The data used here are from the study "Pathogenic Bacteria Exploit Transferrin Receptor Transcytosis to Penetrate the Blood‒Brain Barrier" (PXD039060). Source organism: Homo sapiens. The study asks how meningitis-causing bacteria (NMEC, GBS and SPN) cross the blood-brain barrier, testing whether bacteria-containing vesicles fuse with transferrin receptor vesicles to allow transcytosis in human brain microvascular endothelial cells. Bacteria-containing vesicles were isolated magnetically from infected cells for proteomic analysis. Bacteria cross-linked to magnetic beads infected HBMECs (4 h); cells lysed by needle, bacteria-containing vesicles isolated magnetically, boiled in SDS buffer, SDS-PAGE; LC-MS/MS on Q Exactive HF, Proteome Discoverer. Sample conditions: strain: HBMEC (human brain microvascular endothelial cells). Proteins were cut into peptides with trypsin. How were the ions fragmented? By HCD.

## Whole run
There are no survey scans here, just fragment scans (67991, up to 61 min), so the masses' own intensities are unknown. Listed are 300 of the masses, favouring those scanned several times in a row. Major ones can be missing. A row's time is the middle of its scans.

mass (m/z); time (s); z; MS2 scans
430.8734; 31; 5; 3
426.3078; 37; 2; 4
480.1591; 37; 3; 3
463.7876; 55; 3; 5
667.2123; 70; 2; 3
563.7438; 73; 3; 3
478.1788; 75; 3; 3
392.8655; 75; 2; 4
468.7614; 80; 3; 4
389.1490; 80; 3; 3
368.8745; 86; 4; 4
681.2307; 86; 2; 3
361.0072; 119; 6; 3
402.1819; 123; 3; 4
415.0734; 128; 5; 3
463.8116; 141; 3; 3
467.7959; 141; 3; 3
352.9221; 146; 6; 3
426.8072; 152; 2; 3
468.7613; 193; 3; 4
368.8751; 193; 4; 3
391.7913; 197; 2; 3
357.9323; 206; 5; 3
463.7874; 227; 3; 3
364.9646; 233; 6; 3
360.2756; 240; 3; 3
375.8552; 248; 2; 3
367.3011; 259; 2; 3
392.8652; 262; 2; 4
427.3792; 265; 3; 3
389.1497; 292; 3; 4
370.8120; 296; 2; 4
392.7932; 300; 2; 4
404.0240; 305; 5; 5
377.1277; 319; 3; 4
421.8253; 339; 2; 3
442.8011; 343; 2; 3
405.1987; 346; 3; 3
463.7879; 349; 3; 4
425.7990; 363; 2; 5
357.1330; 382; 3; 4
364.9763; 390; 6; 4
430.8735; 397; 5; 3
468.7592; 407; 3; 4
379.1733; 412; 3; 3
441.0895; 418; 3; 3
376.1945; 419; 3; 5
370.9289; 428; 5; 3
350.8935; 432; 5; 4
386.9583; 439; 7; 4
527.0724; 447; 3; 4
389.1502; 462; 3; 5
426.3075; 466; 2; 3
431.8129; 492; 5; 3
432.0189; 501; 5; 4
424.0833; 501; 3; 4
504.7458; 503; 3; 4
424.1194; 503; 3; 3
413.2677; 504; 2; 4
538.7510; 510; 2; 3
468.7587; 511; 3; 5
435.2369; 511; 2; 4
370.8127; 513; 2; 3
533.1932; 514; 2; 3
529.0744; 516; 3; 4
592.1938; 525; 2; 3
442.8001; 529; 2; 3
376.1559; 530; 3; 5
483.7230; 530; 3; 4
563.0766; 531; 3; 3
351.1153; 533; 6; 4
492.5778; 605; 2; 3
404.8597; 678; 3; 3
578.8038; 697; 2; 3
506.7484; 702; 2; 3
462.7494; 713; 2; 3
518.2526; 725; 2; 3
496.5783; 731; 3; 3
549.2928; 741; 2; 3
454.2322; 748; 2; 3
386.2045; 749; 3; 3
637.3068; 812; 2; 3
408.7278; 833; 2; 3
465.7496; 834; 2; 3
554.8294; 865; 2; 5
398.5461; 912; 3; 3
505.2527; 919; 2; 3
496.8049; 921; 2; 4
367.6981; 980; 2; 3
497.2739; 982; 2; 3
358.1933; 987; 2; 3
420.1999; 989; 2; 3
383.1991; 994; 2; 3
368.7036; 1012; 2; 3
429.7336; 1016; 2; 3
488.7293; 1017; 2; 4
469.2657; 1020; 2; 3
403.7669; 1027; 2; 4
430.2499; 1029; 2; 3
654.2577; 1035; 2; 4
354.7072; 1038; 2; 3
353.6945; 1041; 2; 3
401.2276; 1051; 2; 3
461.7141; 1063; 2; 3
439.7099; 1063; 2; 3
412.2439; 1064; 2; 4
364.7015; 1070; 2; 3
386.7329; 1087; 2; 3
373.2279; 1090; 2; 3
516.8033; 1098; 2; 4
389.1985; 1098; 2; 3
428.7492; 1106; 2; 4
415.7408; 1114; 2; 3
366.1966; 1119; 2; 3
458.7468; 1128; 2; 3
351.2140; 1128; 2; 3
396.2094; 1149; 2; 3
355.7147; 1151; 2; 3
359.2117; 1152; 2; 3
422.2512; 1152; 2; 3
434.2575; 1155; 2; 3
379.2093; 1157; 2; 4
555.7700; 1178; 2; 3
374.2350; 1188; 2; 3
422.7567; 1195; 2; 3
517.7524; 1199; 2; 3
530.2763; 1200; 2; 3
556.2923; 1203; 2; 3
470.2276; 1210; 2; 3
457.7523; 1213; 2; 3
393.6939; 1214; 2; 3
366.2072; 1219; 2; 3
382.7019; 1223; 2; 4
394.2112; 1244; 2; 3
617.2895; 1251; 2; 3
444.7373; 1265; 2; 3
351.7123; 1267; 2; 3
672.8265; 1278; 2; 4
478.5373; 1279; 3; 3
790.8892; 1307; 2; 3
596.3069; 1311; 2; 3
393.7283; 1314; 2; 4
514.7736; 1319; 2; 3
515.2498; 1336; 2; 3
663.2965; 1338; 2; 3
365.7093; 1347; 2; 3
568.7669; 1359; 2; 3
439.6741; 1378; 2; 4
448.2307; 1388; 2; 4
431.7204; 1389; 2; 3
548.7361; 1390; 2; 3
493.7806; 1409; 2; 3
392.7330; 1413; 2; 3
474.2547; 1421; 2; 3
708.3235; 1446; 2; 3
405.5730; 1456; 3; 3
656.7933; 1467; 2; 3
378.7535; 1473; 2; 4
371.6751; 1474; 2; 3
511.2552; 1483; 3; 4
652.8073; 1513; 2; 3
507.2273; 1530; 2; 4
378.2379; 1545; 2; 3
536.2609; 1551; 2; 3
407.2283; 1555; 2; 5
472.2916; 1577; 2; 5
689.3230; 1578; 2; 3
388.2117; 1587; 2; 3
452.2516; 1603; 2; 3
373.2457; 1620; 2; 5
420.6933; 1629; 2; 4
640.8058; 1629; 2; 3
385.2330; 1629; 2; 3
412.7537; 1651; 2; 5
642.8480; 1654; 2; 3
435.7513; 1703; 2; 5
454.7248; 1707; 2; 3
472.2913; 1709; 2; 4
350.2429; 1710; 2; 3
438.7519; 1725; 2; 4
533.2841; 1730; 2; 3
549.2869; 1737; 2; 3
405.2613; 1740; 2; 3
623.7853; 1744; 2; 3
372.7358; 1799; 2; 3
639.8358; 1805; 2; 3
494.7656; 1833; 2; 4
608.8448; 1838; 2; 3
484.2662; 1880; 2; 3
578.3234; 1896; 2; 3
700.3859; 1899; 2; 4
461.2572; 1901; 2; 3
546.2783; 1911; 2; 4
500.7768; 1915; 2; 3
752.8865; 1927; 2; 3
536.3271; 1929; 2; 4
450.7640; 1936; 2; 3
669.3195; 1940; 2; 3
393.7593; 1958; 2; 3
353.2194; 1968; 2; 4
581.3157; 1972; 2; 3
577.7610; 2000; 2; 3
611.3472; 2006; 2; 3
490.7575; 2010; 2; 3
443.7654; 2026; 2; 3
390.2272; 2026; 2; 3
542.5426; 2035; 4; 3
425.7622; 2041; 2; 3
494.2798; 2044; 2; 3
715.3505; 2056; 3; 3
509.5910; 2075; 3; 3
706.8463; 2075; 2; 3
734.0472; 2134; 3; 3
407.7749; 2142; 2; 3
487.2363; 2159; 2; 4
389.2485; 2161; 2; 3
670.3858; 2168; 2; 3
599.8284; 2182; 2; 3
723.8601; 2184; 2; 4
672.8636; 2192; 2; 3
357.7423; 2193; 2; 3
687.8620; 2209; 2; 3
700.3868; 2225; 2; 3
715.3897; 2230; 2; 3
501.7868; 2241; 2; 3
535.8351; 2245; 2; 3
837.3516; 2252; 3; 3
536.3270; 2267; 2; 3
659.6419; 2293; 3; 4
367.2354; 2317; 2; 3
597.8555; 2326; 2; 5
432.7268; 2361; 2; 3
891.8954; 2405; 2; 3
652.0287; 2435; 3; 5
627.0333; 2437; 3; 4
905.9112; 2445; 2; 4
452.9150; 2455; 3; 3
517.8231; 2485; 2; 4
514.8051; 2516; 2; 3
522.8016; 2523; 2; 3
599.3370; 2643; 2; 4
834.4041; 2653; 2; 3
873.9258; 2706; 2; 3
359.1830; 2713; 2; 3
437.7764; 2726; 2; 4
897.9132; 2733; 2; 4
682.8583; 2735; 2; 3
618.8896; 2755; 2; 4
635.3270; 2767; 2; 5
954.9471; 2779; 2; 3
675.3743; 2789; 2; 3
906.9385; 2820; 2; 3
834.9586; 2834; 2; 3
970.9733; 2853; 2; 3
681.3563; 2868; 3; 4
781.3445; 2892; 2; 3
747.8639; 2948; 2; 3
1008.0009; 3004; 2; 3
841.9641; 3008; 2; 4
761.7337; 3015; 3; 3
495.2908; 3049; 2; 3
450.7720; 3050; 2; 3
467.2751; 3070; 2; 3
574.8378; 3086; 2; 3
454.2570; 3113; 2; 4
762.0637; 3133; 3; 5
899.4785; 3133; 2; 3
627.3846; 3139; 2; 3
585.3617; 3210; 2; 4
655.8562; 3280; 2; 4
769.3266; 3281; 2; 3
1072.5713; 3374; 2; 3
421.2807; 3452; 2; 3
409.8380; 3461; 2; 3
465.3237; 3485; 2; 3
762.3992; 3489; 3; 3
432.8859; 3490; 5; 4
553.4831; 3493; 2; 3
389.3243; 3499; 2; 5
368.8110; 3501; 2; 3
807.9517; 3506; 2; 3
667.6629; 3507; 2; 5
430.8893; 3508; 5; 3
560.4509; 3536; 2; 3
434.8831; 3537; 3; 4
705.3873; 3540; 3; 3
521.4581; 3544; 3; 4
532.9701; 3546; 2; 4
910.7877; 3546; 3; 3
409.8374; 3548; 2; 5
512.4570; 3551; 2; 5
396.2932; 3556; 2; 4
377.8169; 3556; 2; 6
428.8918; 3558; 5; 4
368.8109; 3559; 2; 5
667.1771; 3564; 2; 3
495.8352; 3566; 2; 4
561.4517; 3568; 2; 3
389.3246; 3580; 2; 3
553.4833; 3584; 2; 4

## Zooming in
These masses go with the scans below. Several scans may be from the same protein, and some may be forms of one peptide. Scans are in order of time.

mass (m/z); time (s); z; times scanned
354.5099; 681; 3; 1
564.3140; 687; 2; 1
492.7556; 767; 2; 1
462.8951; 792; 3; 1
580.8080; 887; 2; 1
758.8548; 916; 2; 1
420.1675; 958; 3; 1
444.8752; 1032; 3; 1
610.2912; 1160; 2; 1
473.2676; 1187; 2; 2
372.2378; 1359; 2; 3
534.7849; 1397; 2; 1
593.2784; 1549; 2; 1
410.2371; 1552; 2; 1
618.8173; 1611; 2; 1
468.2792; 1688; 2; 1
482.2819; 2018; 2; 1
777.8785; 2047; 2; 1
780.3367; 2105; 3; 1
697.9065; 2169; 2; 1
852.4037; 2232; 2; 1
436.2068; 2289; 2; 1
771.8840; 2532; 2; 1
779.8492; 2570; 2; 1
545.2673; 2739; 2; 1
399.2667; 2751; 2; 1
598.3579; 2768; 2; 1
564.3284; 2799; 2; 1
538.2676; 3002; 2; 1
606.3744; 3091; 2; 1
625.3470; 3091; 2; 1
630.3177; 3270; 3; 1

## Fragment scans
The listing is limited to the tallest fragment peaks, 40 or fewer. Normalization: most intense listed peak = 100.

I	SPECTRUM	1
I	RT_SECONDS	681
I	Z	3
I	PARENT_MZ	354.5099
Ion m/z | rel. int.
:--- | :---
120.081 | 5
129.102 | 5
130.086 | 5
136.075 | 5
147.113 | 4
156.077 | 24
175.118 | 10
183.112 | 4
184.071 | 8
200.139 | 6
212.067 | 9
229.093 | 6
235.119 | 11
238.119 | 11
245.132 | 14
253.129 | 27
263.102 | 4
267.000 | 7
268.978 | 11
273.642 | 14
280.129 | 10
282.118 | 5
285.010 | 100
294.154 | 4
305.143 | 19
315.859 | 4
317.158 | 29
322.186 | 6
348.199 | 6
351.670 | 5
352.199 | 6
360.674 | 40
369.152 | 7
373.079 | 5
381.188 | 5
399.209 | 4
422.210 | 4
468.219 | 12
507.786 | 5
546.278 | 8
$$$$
Candidates:
  NNISSGHVPH, 99%
From: Double-stranded RNA-binding protein Staufen homolog 1 (STAU1, O95793)
Assigned peaks:
mz,ion
156.077,y1
212.067,b2-NH3
229.093,b2
235.119,y2-H2O
245.132,y4(2+)
253.129,y2
273.642,y5(2+)
282.118,int SGH
294.154,int GHV
317.158,y6(2+)
351.670,y7-H2O(2+)
352.199,y3
360.674,y7(2+)
369.152,int SSGH
381.188,int SGHV
546.278,y5

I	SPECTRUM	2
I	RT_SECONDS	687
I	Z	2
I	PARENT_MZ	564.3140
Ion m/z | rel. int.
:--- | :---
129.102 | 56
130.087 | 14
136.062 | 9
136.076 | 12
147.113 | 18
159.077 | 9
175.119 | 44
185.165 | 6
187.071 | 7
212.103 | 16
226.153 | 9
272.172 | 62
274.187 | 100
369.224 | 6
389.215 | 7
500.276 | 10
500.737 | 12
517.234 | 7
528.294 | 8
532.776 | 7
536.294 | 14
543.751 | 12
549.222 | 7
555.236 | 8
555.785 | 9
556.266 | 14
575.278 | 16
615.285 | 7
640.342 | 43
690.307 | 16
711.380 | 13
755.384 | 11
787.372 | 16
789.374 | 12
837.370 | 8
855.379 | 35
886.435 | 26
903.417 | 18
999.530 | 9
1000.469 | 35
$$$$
Candidates:
  KLVGSDQAPGR, 99%
From: Rab-like protein 6 (RABL6, Q3YEC7)
Assigned peaks:
mz,ion
175.119,y1
528.294,y5
711.380,b7-NH3
787.372,y8
886.435,y9
999.530,y10

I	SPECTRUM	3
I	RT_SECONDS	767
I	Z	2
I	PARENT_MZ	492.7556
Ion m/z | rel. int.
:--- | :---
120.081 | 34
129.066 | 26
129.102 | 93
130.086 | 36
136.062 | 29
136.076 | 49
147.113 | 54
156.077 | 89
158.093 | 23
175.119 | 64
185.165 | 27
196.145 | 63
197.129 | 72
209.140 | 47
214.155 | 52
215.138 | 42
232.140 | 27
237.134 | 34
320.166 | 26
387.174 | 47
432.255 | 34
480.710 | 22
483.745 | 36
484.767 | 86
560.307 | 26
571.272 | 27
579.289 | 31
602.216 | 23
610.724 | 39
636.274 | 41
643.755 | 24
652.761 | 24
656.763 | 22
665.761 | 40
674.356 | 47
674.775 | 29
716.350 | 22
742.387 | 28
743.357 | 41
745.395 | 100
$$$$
Candidates:
  HVNIDHLH, 55%
From: Eukaryotic translation initiation factor 3 subunit H (EIF3H, O15372), if the peptide is right
Assigned peaks:
mz,ion
156.077,y1
209.140,a2
237.134,b2
483.745,prec-H2O(2+)
579.289,b5
716.350,b6

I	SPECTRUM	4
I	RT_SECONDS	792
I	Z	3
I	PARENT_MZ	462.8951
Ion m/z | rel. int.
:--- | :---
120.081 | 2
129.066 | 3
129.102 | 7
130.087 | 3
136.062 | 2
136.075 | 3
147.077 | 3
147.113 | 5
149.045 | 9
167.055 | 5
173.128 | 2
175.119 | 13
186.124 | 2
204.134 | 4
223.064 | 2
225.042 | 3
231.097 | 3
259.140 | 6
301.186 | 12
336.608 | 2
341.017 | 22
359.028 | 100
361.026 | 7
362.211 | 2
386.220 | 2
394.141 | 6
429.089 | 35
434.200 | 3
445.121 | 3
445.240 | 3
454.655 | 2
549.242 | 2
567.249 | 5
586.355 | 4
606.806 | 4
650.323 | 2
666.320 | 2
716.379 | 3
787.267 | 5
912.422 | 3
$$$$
Candidates:
  SSTRPPAEMEPGK, 90%
From: Rab-like protein 6 (RABL6, Q3YEC7)
Assigned peaks:
mz,ion
129.102,y1-H2O
130.087,y1-NH3
147.077,a2
147.113,y1
186.124,y2-H2O
204.134,y2
301.186,y3
606.806,y11(2+)
650.323,y12(2+)

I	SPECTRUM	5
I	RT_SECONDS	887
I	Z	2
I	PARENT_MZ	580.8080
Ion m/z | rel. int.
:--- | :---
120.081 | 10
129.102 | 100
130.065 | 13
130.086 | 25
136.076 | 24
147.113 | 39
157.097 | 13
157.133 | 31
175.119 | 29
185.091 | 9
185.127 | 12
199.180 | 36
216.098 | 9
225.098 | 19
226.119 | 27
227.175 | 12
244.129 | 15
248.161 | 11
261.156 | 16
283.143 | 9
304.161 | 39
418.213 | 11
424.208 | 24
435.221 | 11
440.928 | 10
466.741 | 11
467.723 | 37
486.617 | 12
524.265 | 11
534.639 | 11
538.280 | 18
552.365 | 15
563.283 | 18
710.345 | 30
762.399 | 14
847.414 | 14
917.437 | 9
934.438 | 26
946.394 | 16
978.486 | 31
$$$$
Candidates:
  LLSHFQSSNK, 99%
From: Protein FAM83D (FAM83D, Q9H4H8)
Assigned peaks:
mz,ion
120.081,F immonium
129.102,y1-H2O
130.086,y1-NH3
147.113,y1
199.180,a2
227.175,b2
244.129,y2-NH3
261.156,y2
424.208,y7(2+)
435.221,y4
467.723,y8(2+)
524.265,y9(2+)
563.283,y5
710.345,y6
847.414,y7
934.438,y8

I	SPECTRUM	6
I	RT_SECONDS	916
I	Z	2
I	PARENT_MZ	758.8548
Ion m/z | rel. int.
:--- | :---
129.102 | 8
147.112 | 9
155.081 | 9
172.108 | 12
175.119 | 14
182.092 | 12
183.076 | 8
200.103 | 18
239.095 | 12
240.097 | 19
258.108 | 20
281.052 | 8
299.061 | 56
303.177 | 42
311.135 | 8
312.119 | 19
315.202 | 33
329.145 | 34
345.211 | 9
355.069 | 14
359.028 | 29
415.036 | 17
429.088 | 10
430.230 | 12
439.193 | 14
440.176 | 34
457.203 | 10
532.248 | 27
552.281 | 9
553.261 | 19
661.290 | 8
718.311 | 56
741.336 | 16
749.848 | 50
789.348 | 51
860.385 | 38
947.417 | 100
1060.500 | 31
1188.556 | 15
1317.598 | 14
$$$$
Candidates:
  QAEQLSAAGEGGDAGR, 99%
From: RNA-binding protein PNO1 (PNO1, Q9NRX1)
Assigned peaks:
mz,ion
172.108,a2
175.119,y1
182.092,b2-H2O
183.076,b2-NH3
200.103,b2
240.097,int EQ-H2O
258.108,int EQ
303.177,y3
311.135,b3-H2O
312.119,b3-NH3
329.145,b3
439.193,b4-H2O
440.176,b4-NH3
457.203,b4
532.248,y6
552.281,b5-H2O
553.261,b5-NH3
661.290,y7
718.311,y8
749.848,prec-H2O(2+)
789.348,y9
860.385,y10
947.417,y11
1060.500,y12
1188.556,y13
1317.598,y14

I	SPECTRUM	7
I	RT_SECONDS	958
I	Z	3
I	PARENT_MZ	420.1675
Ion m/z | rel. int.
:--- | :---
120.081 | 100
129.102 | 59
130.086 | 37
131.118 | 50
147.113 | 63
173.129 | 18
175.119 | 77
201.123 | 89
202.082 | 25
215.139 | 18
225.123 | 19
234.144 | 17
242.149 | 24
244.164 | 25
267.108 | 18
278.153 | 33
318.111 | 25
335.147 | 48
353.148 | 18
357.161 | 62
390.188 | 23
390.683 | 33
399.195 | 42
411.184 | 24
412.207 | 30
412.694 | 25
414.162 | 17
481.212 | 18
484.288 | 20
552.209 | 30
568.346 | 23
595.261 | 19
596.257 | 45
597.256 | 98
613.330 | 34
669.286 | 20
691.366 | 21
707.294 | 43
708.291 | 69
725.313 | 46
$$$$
Candidates: no reliable match

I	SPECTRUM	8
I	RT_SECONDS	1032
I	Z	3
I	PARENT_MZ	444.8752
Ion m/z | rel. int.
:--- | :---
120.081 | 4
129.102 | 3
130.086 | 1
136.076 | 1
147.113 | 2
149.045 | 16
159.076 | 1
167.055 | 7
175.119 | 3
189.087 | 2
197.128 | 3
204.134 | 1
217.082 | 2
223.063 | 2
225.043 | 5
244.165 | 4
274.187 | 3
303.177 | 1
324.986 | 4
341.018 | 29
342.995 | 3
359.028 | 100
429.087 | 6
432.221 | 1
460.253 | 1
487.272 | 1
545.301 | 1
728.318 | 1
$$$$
Candidates:
  QLDTFEEEHGK, 90%
From: Nesprin-2 (SYNE2, Q8WXH0)
Assigned peaks:
mz,ion
120.081,F immonium
129.102,y1-H2O
130.086,y1-NH3
147.113,y1
204.134,y2
728.318,y6

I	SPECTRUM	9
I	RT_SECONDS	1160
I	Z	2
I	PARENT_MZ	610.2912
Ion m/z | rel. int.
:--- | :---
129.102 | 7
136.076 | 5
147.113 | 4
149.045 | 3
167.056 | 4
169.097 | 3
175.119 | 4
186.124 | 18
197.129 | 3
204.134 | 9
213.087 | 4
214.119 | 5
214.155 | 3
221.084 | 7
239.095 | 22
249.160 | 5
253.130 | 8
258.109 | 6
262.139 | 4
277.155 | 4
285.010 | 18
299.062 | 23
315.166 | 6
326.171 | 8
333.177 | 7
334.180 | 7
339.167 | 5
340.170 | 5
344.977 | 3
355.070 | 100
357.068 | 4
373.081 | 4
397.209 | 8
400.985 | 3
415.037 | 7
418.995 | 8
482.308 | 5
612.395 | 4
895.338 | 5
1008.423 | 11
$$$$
Candidates:
  QLSEIEEEDK, 60%
From: Nesprin-2 (SYNE2, Q8WXH0), if the peptide is right
Assigned peaks:
mz,ion
129.102,y1-H2O
147.113,y1
214.155,a2
262.139,y2

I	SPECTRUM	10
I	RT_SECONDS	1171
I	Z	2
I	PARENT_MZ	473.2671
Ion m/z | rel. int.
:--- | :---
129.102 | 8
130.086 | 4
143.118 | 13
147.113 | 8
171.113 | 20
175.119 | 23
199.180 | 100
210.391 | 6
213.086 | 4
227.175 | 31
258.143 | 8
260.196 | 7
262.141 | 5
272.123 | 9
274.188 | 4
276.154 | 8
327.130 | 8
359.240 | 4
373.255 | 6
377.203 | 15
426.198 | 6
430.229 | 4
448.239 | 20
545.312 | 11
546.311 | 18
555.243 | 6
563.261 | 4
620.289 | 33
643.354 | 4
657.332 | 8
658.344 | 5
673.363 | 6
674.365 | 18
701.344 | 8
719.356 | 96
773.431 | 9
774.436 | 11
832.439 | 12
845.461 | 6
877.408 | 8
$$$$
Candidates:
  IIVGDATEK, 99%
From: Splicing factor 45 (RBM17, Q96I25)
Assigned peaks:
mz,ion
129.102,y1-H2O
130.086,y1-NH3
147.113,y1
199.180,a2
227.175,b2
258.143,y2-H2O
272.123,int VGD
276.154,y2
377.203,y3
430.229,y4-H2O
448.239,y4
563.261,y5
620.289,y6
701.344,y7-H2O
719.356,y7
832.439,y8

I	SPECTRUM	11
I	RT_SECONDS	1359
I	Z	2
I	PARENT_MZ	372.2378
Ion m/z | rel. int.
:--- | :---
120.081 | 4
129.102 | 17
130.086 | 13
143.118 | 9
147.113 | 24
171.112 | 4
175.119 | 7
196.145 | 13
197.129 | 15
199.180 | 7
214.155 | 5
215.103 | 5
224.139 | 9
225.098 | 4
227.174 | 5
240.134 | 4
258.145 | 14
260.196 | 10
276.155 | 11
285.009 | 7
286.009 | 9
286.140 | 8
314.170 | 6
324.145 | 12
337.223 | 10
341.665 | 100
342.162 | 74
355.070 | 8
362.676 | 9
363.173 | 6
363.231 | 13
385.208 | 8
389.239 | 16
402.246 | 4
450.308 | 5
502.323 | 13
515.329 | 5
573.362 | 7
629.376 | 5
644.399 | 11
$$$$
Candidates:
  VDVAVLK, 70%
  VADVVIK, 15%
From: Eukaryotic translation initiation factor 4 gamma 1 (EIF4G1, Q04637), if the peptide is right
Assigned peaks for the first candidate:
mz,ion
129.102,y1-H2O
130.086,y1-NH3
147.113,y1
215.103,b2
260.196,y2
314.170,b3
363.231,prec-H2O(2+)
385.208,b4
644.399,y6

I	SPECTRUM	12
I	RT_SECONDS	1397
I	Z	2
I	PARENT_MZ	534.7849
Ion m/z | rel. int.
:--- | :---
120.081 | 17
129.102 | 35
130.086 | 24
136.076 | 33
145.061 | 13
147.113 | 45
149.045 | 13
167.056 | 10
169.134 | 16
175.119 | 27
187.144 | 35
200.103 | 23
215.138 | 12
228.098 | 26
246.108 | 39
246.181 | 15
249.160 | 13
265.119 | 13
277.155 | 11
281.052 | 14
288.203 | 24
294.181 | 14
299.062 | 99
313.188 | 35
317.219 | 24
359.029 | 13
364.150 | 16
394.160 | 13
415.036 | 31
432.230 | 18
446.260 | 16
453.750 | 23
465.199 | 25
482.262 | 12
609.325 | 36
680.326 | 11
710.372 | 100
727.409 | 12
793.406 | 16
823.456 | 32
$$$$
Candidates:
  SGTLTVTDFK, 99%
From: Phosphatidylinositol-3-phosphate phosphatase MTMR1 (MTMR1, Q13613)
Assigned peaks:
mz,ion
120.081,F immonium
129.102,y1-H2O
130.086,y1-NH3
145.061,b2
147.113,y1
228.098,b3-H2O
246.108,b3
277.155,y2-NH3
294.181,y2
364.150,int TDF
453.750,y8-H2O(2+)
482.262,y9-H2O(2+)
609.325,y5
710.372,y6
823.456,y7

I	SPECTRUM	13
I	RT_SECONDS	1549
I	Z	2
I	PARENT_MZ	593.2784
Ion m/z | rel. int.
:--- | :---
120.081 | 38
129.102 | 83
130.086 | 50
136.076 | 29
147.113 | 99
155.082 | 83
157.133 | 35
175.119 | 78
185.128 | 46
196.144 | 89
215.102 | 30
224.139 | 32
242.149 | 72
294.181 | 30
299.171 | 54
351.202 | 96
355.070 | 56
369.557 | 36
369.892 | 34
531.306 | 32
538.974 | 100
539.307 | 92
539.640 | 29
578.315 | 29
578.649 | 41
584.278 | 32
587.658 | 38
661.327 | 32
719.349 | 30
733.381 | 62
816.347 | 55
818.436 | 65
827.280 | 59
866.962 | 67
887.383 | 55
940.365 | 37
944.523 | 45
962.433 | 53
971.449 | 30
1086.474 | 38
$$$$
Candidates:
  VDEEQM[Oxidation]KYK, 60%
Assigned peaks:
mz,ion
129.102,y1-H2O
130.086,y1-NH3
136.076,Y immonium
147.113,y1
215.102,b2
584.278,prec-H2O(2+)
971.449,y7
1086.474,y8

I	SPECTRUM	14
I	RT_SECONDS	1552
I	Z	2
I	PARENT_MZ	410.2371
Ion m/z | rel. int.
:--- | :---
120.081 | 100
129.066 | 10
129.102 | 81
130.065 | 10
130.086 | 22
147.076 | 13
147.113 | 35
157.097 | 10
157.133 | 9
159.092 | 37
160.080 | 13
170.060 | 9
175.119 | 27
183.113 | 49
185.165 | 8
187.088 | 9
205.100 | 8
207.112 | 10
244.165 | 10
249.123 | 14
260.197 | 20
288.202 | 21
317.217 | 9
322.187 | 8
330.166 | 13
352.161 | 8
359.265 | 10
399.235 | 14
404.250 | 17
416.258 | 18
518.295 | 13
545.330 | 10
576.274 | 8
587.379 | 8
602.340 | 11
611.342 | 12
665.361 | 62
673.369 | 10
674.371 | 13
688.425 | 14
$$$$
Candidates:
  MTEVVLK, 99%
From: Nesprin-2 (SYNE2, Q8WXH0)
Assigned peaks:
mz,ion
129.102,y1-H2O
130.086,y1-NH3
147.113,y1
205.100,a2
260.197,y2
359.265,y3
587.379,y5
688.425,y6

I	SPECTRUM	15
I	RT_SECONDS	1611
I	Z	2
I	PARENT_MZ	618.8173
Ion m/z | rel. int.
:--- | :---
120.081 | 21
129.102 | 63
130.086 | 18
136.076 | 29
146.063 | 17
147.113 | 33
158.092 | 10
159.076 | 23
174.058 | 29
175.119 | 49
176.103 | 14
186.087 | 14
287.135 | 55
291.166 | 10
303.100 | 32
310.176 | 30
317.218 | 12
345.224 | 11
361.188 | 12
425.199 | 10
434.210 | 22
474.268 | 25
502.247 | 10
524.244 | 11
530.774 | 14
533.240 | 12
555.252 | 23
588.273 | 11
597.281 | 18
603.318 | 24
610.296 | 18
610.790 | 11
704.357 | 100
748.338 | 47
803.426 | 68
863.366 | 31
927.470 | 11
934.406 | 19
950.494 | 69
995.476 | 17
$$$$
Candidates:
  TGQFVTEEVAR, 99%
From: Saccharopine dehydrogenase-like oxidoreductase (SCCPDH, Q8NBX0)
Assigned peaks:
mz,ion
120.081,F immonium
158.092,y1-NH3
159.076,b2
175.119,y1
186.087,int GQ
287.135,b3
345.224,y3
474.268,y4
530.774,y9-H2O(2+)
610.296,prec-NH3(2+)
704.357,y6
803.426,y7
950.494,y8

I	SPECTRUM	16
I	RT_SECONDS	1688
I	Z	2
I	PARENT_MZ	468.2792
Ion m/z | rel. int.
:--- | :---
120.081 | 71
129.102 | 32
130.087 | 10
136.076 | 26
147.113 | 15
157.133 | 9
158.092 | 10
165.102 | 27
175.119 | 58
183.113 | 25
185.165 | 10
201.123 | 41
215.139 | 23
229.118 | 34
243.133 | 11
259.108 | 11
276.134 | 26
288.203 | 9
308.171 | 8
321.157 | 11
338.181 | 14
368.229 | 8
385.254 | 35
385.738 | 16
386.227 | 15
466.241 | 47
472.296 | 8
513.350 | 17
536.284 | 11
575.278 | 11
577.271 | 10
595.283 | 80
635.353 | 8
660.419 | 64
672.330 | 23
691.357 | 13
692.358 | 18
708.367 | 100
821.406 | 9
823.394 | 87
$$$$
Candidates:
  FQFKPIR, 99%
From: RNA demethylase ALKBH5 (ALKBH5, Q6P6C2)
Assigned peaks:
mz,ion
120.081,F immonium
158.092,y1-NH3
175.119,y1
259.108,b2-NH3
276.134,b2
288.203,y2
368.229,y3-NH3
385.254,y3
386.227,y6-NH3(2+)
513.350,y4
660.419,y5

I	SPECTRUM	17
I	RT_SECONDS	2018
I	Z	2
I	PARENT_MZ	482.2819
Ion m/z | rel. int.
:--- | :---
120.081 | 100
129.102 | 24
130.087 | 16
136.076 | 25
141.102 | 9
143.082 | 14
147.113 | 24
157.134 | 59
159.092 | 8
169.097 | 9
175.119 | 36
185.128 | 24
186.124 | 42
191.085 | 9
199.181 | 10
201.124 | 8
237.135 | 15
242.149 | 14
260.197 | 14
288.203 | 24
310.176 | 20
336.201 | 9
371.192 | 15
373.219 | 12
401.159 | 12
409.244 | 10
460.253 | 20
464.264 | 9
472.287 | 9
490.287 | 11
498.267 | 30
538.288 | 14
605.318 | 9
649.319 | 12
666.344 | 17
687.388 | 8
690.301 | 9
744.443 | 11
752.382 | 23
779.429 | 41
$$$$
Candidates:
  ALLQEVYK, 99%
From: Nesprin-2 (SYNE2, Q8WXH0)
Assigned peaks:
mz,ion
129.102,y1-H2O
130.087,y1-NH3
136.076,Y immonium
147.113,y1
157.134,a2
185.128,b2
310.176,y2
371.192,int LQE
409.244,y3
538.288,y4
649.319,y5-NH3
666.344,y5
779.429,y6

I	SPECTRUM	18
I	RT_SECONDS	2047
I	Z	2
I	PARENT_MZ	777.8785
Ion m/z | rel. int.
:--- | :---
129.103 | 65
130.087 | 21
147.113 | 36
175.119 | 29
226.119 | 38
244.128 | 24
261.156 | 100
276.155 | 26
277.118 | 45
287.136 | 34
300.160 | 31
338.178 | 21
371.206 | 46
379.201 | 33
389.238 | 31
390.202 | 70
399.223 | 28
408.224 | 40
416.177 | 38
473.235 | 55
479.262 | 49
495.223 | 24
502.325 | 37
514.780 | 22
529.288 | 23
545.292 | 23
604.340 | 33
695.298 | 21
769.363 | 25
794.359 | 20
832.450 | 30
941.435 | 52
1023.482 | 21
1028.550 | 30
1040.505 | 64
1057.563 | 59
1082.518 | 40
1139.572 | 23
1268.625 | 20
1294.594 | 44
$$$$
Candidates:
  TGQEVVFVAEPDNK plus a sodium ion in place of a proton (+21.982 Da), site not determined, 90%
From: Dolichyl-diphosphooligosaccharide--protein glycosyltransferase subunit 2 (RPN2, P04844)
Assigned peaks:
mz,ion
129.103,y1-H2O
130.087,y1-NH3
147.113,y1
244.128,y2-NH3
261.156,y2
287.136,b3
416.177,b4
473.235,y4
695.298,y6
769.363,prec-NH3(2+)
794.359,y7
941.435,y8
1023.482,y9-NH3
1040.505,y9
1082.518,b10
1139.572,y10
1268.625,y11
1294.594,b12

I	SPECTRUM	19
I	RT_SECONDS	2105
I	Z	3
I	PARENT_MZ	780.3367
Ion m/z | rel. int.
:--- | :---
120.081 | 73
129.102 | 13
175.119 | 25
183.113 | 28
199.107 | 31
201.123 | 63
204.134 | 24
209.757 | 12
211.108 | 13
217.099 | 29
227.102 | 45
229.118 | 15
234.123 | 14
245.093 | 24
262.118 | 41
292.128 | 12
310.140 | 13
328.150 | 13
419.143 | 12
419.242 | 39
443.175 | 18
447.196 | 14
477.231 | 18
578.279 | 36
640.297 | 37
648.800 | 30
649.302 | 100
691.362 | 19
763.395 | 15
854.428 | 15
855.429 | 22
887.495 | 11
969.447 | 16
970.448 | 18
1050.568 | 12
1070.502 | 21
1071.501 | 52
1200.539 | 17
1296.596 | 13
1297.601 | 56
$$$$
Candidates:
  EVSSEDIADMHSNLSNYHQY, 60%
From: Phosphatidylinositol 5-phosphate 4-kinase type-2 gamma (PIP4K2C, Q8TBX8), if the peptide is right
Assigned peaks:
mz,ion
201.123,a2
211.108,b2-H2O
229.118,b2
292.128,y2-H2O
310.140,y2
447.196,y3

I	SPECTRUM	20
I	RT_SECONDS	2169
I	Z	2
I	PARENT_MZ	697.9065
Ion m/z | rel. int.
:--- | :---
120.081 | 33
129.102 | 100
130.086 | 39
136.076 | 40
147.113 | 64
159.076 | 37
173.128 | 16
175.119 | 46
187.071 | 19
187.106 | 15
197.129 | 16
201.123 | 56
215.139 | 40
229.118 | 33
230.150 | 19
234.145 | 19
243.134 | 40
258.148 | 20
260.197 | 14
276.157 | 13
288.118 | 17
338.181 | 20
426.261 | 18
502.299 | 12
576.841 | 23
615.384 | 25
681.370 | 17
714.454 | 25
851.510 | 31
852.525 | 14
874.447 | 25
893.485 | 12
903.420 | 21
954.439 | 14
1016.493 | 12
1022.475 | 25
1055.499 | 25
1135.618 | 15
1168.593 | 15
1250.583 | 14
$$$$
Candidates:
  LETSLHVLNQIK, 99%
From: Nesprin-2 (SYNE2, Q8WXH0)
Assigned peaks:
mz,ion
129.102,y1-H2O
130.086,y1-NH3
147.113,y1
215.139,a2
243.134,b2
260.197,y2
338.181,int SLH
426.261,y7(2+)
502.299,y4
576.841,y10(2+)
615.384,y5
681.370,b6
714.454,y6
851.510,y7
1135.618,b10

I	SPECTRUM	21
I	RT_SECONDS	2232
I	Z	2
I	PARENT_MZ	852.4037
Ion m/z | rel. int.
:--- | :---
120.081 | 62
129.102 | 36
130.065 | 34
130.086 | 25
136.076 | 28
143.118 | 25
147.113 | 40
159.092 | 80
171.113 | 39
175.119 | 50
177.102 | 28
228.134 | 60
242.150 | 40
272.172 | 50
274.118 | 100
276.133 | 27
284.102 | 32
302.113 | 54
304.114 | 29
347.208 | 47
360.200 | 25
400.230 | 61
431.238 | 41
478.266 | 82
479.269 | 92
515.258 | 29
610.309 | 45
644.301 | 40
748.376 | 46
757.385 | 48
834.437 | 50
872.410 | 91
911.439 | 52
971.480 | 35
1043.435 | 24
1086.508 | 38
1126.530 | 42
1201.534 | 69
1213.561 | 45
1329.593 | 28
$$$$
Candidates:
  VAGFQDDVDLEDQPR, 99%
From: Rab-like protein 6 (RABL6, Q3YEC7)
Assigned peaks:
mz,ion
120.081,F immonium
143.118,a2
171.113,b2
175.119,y1
228.134,b3
272.172,y2
276.133,int AGF
400.230,y3
515.258,y4
644.301,y5
757.385,y6
872.410,y7
971.480,y8
1086.508,y9
1201.534,y10
1329.593,y11

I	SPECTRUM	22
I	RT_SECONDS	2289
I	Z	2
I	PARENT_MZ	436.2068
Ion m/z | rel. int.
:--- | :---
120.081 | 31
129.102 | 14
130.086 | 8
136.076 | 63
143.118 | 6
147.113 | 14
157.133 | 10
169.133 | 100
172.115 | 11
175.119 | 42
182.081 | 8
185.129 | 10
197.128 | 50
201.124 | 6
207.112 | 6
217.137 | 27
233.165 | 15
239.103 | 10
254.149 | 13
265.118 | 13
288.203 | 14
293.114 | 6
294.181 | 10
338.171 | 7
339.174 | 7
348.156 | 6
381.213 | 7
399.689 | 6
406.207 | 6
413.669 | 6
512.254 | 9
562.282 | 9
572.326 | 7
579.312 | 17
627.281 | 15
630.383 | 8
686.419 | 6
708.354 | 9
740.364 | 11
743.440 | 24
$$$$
Candidates:
  MLDMSFK, 99%
From: Nesprin-2 (SYNE2, Q8WXH0)
Assigned peaks:
mz,ion
120.081,F immonium
129.102,y1-H2O
130.086,y1-NH3
147.113,y1
217.137,a2
294.181,y2
381.213,y3
512.254,y4
627.281,y5
740.364,y6

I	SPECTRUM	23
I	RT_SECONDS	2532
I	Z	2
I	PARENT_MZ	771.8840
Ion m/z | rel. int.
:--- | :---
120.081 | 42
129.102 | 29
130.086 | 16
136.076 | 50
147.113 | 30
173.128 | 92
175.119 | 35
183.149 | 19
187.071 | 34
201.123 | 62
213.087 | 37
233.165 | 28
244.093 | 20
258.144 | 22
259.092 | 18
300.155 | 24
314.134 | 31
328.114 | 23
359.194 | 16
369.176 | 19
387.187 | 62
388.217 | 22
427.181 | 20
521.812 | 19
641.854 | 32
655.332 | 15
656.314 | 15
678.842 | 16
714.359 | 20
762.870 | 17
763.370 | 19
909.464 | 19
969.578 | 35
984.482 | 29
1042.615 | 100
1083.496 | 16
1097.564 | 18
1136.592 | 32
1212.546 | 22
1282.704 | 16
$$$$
Candidates:
  EESVISLQASYMGK via the M+1 peak, 90%
From: Nesprin-2 (SYNE2, Q8WXH0)
Assigned peaks:
mz,ion
129.102,y1-H2O
130.086,y1-NH3
136.076,Y immonium
147.113,y1
259.092,b2
328.114,b3-H2O
427.181,b4-H2O
762.870,prec-NH3(2+)
763.370,prec-NH3(2+) iso1
984.482,y9
1097.564,y10

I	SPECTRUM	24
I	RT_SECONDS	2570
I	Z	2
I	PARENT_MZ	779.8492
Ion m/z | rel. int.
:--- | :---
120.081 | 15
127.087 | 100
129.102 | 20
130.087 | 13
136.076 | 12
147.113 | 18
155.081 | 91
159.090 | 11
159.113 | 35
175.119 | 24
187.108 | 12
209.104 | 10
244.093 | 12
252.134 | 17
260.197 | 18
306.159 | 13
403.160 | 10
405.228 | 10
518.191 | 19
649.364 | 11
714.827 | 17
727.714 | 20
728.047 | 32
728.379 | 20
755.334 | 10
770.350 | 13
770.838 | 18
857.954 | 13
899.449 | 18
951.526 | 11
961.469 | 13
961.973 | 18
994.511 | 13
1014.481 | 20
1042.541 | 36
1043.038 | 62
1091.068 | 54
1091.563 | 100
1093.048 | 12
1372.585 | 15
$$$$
Candidates:
  SVDNEDSYMLVMR, 95%
From: Phosphatidylinositol 5-phosphate 4-kinase type-2 gamma (PIP4K2C, Q8TBX8)
Assigned peaks:
mz,ion
136.076,Y immonium
159.113,a2
175.119,y1
187.108,b2
306.159,y2
405.228,y3
770.838,prec-H2O(2+)
899.449,y7
1014.481,y8
1372.585,y11

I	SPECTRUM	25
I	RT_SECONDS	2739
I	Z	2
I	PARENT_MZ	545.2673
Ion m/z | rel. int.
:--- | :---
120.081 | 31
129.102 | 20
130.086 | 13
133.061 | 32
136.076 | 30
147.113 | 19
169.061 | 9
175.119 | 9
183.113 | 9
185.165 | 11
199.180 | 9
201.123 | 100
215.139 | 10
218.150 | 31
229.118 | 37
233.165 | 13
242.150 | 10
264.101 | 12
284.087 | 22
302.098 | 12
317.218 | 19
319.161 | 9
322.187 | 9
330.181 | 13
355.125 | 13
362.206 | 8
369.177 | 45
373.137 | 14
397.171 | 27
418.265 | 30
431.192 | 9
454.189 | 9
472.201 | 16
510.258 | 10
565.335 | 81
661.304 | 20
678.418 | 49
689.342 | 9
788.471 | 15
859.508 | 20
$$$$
Candidates:
  EDQVIQLMN, 70%
From: Dolichyl-diphosphooligosaccharide--protein glycosyltransferase subunit 2 (RPN2, P04844), if the peptide is right
Assigned peaks:
mz,ion
133.061,y1
264.101,y2
355.125,b3-H2O
373.137,b3
454.189,b4-H2O
472.201,b4

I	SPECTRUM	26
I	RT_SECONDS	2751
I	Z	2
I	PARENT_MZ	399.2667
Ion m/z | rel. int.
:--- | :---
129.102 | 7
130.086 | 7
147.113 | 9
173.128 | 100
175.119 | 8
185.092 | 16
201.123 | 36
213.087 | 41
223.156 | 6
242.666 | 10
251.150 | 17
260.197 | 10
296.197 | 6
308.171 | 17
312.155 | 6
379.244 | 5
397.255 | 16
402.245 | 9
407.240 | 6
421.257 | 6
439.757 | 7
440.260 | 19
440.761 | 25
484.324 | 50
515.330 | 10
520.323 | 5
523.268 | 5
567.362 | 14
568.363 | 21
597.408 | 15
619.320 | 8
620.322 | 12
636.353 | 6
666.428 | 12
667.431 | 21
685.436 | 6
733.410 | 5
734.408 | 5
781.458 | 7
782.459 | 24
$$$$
Candidates:
  SLLPVLR, 75%
  SILPVLR, 5%
From: Stalled ribosome sensor GCN1 (GCN1, Q92616) (or a close relative)
Assigned peaks for the first candidate:
mz,ion
173.128,a2
175.119,y1
201.123,b2
242.666,y4(2+)
296.197,b3-H2O
484.324,y4
597.408,y5

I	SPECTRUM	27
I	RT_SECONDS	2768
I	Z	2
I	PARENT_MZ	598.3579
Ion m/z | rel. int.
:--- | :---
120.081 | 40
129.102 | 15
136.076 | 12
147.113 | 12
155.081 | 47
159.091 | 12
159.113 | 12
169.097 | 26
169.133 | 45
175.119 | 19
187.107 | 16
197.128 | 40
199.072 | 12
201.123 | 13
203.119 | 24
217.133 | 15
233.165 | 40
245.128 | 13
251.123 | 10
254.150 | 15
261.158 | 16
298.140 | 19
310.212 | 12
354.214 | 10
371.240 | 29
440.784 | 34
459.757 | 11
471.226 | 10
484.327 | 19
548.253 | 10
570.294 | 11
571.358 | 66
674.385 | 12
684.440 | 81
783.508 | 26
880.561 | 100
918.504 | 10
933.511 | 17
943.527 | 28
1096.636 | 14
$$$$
Candidates:
  VSEPVLSLPVR, 99%
From: RNA demethylase ALKBH5 (ALKBH5, Q6P6C2)
Assigned peaks:
mz,ion
159.113,a2
169.097,b2-H2O
169.133,int PV-CO
175.119,y1
187.107,b2
197.128,int PV
201.123,int LS
298.140,b3-H2O
310.212,int PVL
354.214,y3-NH3
371.240,y3
440.784,y8(2+)
484.327,y4
571.358,y5
684.440,y6
783.508,y7
880.561,y8
1096.636,y10

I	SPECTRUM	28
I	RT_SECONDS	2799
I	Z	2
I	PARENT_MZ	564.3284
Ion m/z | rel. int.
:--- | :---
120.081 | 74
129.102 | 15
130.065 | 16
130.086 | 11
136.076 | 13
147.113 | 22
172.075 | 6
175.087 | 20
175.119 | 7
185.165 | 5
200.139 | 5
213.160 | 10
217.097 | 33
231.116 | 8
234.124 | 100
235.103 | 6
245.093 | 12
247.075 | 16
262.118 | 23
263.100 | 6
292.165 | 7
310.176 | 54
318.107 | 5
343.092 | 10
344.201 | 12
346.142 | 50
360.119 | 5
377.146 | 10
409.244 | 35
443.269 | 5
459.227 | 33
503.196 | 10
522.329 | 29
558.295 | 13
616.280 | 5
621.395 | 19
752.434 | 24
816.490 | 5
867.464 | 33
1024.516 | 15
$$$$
Candidates: no peptide assigned

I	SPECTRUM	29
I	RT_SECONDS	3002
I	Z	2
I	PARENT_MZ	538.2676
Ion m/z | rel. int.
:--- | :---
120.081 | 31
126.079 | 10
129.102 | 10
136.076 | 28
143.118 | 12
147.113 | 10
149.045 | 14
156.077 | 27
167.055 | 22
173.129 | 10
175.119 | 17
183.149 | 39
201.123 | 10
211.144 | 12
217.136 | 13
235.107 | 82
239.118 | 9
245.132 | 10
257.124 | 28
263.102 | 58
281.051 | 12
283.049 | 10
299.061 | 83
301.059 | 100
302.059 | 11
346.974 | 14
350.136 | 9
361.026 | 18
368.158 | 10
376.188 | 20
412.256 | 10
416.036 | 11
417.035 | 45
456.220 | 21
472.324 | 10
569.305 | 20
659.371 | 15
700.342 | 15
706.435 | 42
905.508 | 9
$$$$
Candidates:
  DFLMLAQTH, 99%
From: Oxysterol-binding protein 1 (OSBP, P22059)
Assigned peaks:
mz,ion
120.081,F immonium
156.077,y1
235.107,a2
257.124,y2
263.102,b2
368.158,y3-NH3
376.188,b3
456.220,y4
569.305,y5
700.342,y6

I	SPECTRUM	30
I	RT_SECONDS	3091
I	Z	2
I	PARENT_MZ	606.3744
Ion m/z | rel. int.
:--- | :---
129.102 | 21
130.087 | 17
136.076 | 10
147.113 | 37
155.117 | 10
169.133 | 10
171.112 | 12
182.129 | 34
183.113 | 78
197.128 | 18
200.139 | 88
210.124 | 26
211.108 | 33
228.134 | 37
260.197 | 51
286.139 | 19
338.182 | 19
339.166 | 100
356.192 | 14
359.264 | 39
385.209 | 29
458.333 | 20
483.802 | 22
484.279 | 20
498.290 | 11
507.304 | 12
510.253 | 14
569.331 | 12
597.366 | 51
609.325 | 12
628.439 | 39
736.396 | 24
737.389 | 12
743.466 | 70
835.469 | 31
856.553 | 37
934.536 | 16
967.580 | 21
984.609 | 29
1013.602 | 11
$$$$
Candidates:
  QVQIDGLVVLK, 99%
From: Eukaryotic translation initiation factor 3 subunit H (EIF3H, O15372)
Assigned peaks:
mz,ion
129.102,y1-H2O
130.087,y1-NH3
147.113,y1
171.112,int GL
200.139,a2
210.124,b2-H2O
211.108,b2-NH3
228.134,b2
260.197,y2
286.139,int IDG
338.182,b3-H2O
339.166,b3-NH3
356.192,b3
359.264,y3
385.209,int DGLV
458.333,y4
483.802,y9-H2O(2+)
597.366,prec-H2O(2+)
628.439,y6
736.396,b7-H2O
737.389,b7-NH3
743.466,y7
835.469,b8-H2O
856.553,y8
934.536,b9-H2O
967.580,y9-NH3
984.609,y9

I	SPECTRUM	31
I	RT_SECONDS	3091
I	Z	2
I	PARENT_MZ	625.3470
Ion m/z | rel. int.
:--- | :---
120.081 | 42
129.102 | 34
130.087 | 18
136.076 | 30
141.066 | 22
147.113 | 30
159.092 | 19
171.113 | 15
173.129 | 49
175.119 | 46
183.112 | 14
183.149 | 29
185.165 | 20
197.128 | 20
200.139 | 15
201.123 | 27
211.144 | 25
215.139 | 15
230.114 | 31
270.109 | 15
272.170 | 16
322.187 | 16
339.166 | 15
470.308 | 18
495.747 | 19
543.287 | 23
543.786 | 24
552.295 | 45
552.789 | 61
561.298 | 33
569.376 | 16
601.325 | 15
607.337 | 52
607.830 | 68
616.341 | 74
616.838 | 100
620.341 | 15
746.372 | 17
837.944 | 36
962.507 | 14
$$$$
Candidates: no reliable match

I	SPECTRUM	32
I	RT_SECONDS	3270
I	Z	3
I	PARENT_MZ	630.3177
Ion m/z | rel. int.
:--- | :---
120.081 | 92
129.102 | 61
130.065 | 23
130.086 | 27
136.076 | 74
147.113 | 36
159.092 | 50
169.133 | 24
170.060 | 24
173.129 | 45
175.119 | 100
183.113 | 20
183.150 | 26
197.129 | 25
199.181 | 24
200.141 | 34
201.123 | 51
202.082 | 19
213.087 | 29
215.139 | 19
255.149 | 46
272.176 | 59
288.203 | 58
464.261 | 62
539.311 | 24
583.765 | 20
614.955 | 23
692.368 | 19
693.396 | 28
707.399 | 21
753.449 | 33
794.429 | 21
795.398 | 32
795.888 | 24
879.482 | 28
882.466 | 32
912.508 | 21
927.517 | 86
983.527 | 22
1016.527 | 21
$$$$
Candidates:
  WLSNVDGTHWLEYIR, 90%
From: Phosphatidylinositol-3-phosphate phosphatase MTMR1 (MTMR1, Q13613)
Assigned peaks:
mz,ion
136.076,Y immonium
159.092,W immonium
175.119,y1
272.176,a2
288.203,y2
693.396,y5
795.398,y13(2+)
879.482,y6
1016.527,y7

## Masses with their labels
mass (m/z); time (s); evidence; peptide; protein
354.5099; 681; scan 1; NNISSGHVPH; STAU1
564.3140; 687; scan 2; KLVGSDQAPGR; RABL6
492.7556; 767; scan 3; HVNIDHLH (uncertain); EIF3H, if the peptide is right
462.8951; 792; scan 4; SSTRPPAEMEPGK; RABL6
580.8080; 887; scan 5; LLSHFQSSNK; FAM83D
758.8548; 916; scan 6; QAEQLSAAGEGGDAGR; PNO1
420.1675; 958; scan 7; unknown; -
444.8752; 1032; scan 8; QLDTFEEEHGK; SYNE2
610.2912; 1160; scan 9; QLSEIEEEDK (uncertain); SYNE2, if the peptide is right
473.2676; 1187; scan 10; IIVGDATEK; RBM17
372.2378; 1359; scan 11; VDVAVLK (uncertain); EIF4G1, if the peptide is right
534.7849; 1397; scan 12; SGTLTVTDFK; MTMR1
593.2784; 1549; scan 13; VDEEQM[Oxidation]KYK (uncertain); -
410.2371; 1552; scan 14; MTEVVLK; SYNE2
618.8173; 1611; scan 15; TGQFVTEEVAR; SCCPDH
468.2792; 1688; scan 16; FQFKPIR; ALKBH5
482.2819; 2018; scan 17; ALLQEVYK; SYNE2
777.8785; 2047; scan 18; TGQEVVFVAEPDNK, carrying a sodium ion in place of a proton (+21.982 Da) at an undetermined site; RPN2
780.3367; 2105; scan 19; EVSSEDIADMHSNLSNYHQY (uncertain); PIP4K2C, if the peptide is right
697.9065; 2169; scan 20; LETSLHVLNQIK; SYNE2
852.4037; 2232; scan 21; VAGFQDDVDLEDQPR; RABL6
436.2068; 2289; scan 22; MLDMSFK; SYNE2
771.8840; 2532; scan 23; EESVISLQASYMGK via the M+1 peak; SYNE2
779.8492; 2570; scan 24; SVDNEDSYMLVMR; PIP4K2C
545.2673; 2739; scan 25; EDQVIQLMN (uncertain); RPN2, if the peptide is right
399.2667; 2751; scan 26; SLLPVLR (I or L uncertain); GCN1 (or a close relative)
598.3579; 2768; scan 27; VSEPVLSLPVR; ALKBH5
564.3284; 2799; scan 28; unknown; -
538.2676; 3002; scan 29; DFLMLAQTH; OSBP
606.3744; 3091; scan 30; QVQIDGLVVLK; EIF3H
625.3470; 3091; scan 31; unknown; -
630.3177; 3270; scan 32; WLSNVDGTHWLEYIR; MTMR1

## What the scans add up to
- Scans 2, 4 and 21: 3 peptides of Rab-like protein 6 (RABL6, Q3YEC7). These scans cover residues 7-17, 438-452 and 534-546 of its 729 residues.
- Scans 8, 14, 17, 20, 22 and 23: 6 peptides of Nesprin-2 (SYNE2, Q8WXH0). These scans cover residues 1383-1389, 1554-1567, 3037-3047, 3065-3071, 3158-3169 and 4704-4711 of its 6885 residues. Scan 9 may belong here too.
- Scans 12 and 32: 2 peptides of Phosphatidylinositol-3-phosphate phosphatase MTMR1 (MTMR1, Q13613). These scans cover residues 124-133 and 400-414 of its 665 residues.
- Scans 16 and 27: 2 peptides of RNA demethylase ALKBH5 (ALKBH5, Q6P6C2). These scans cover residues 232-249 of its 394 residues.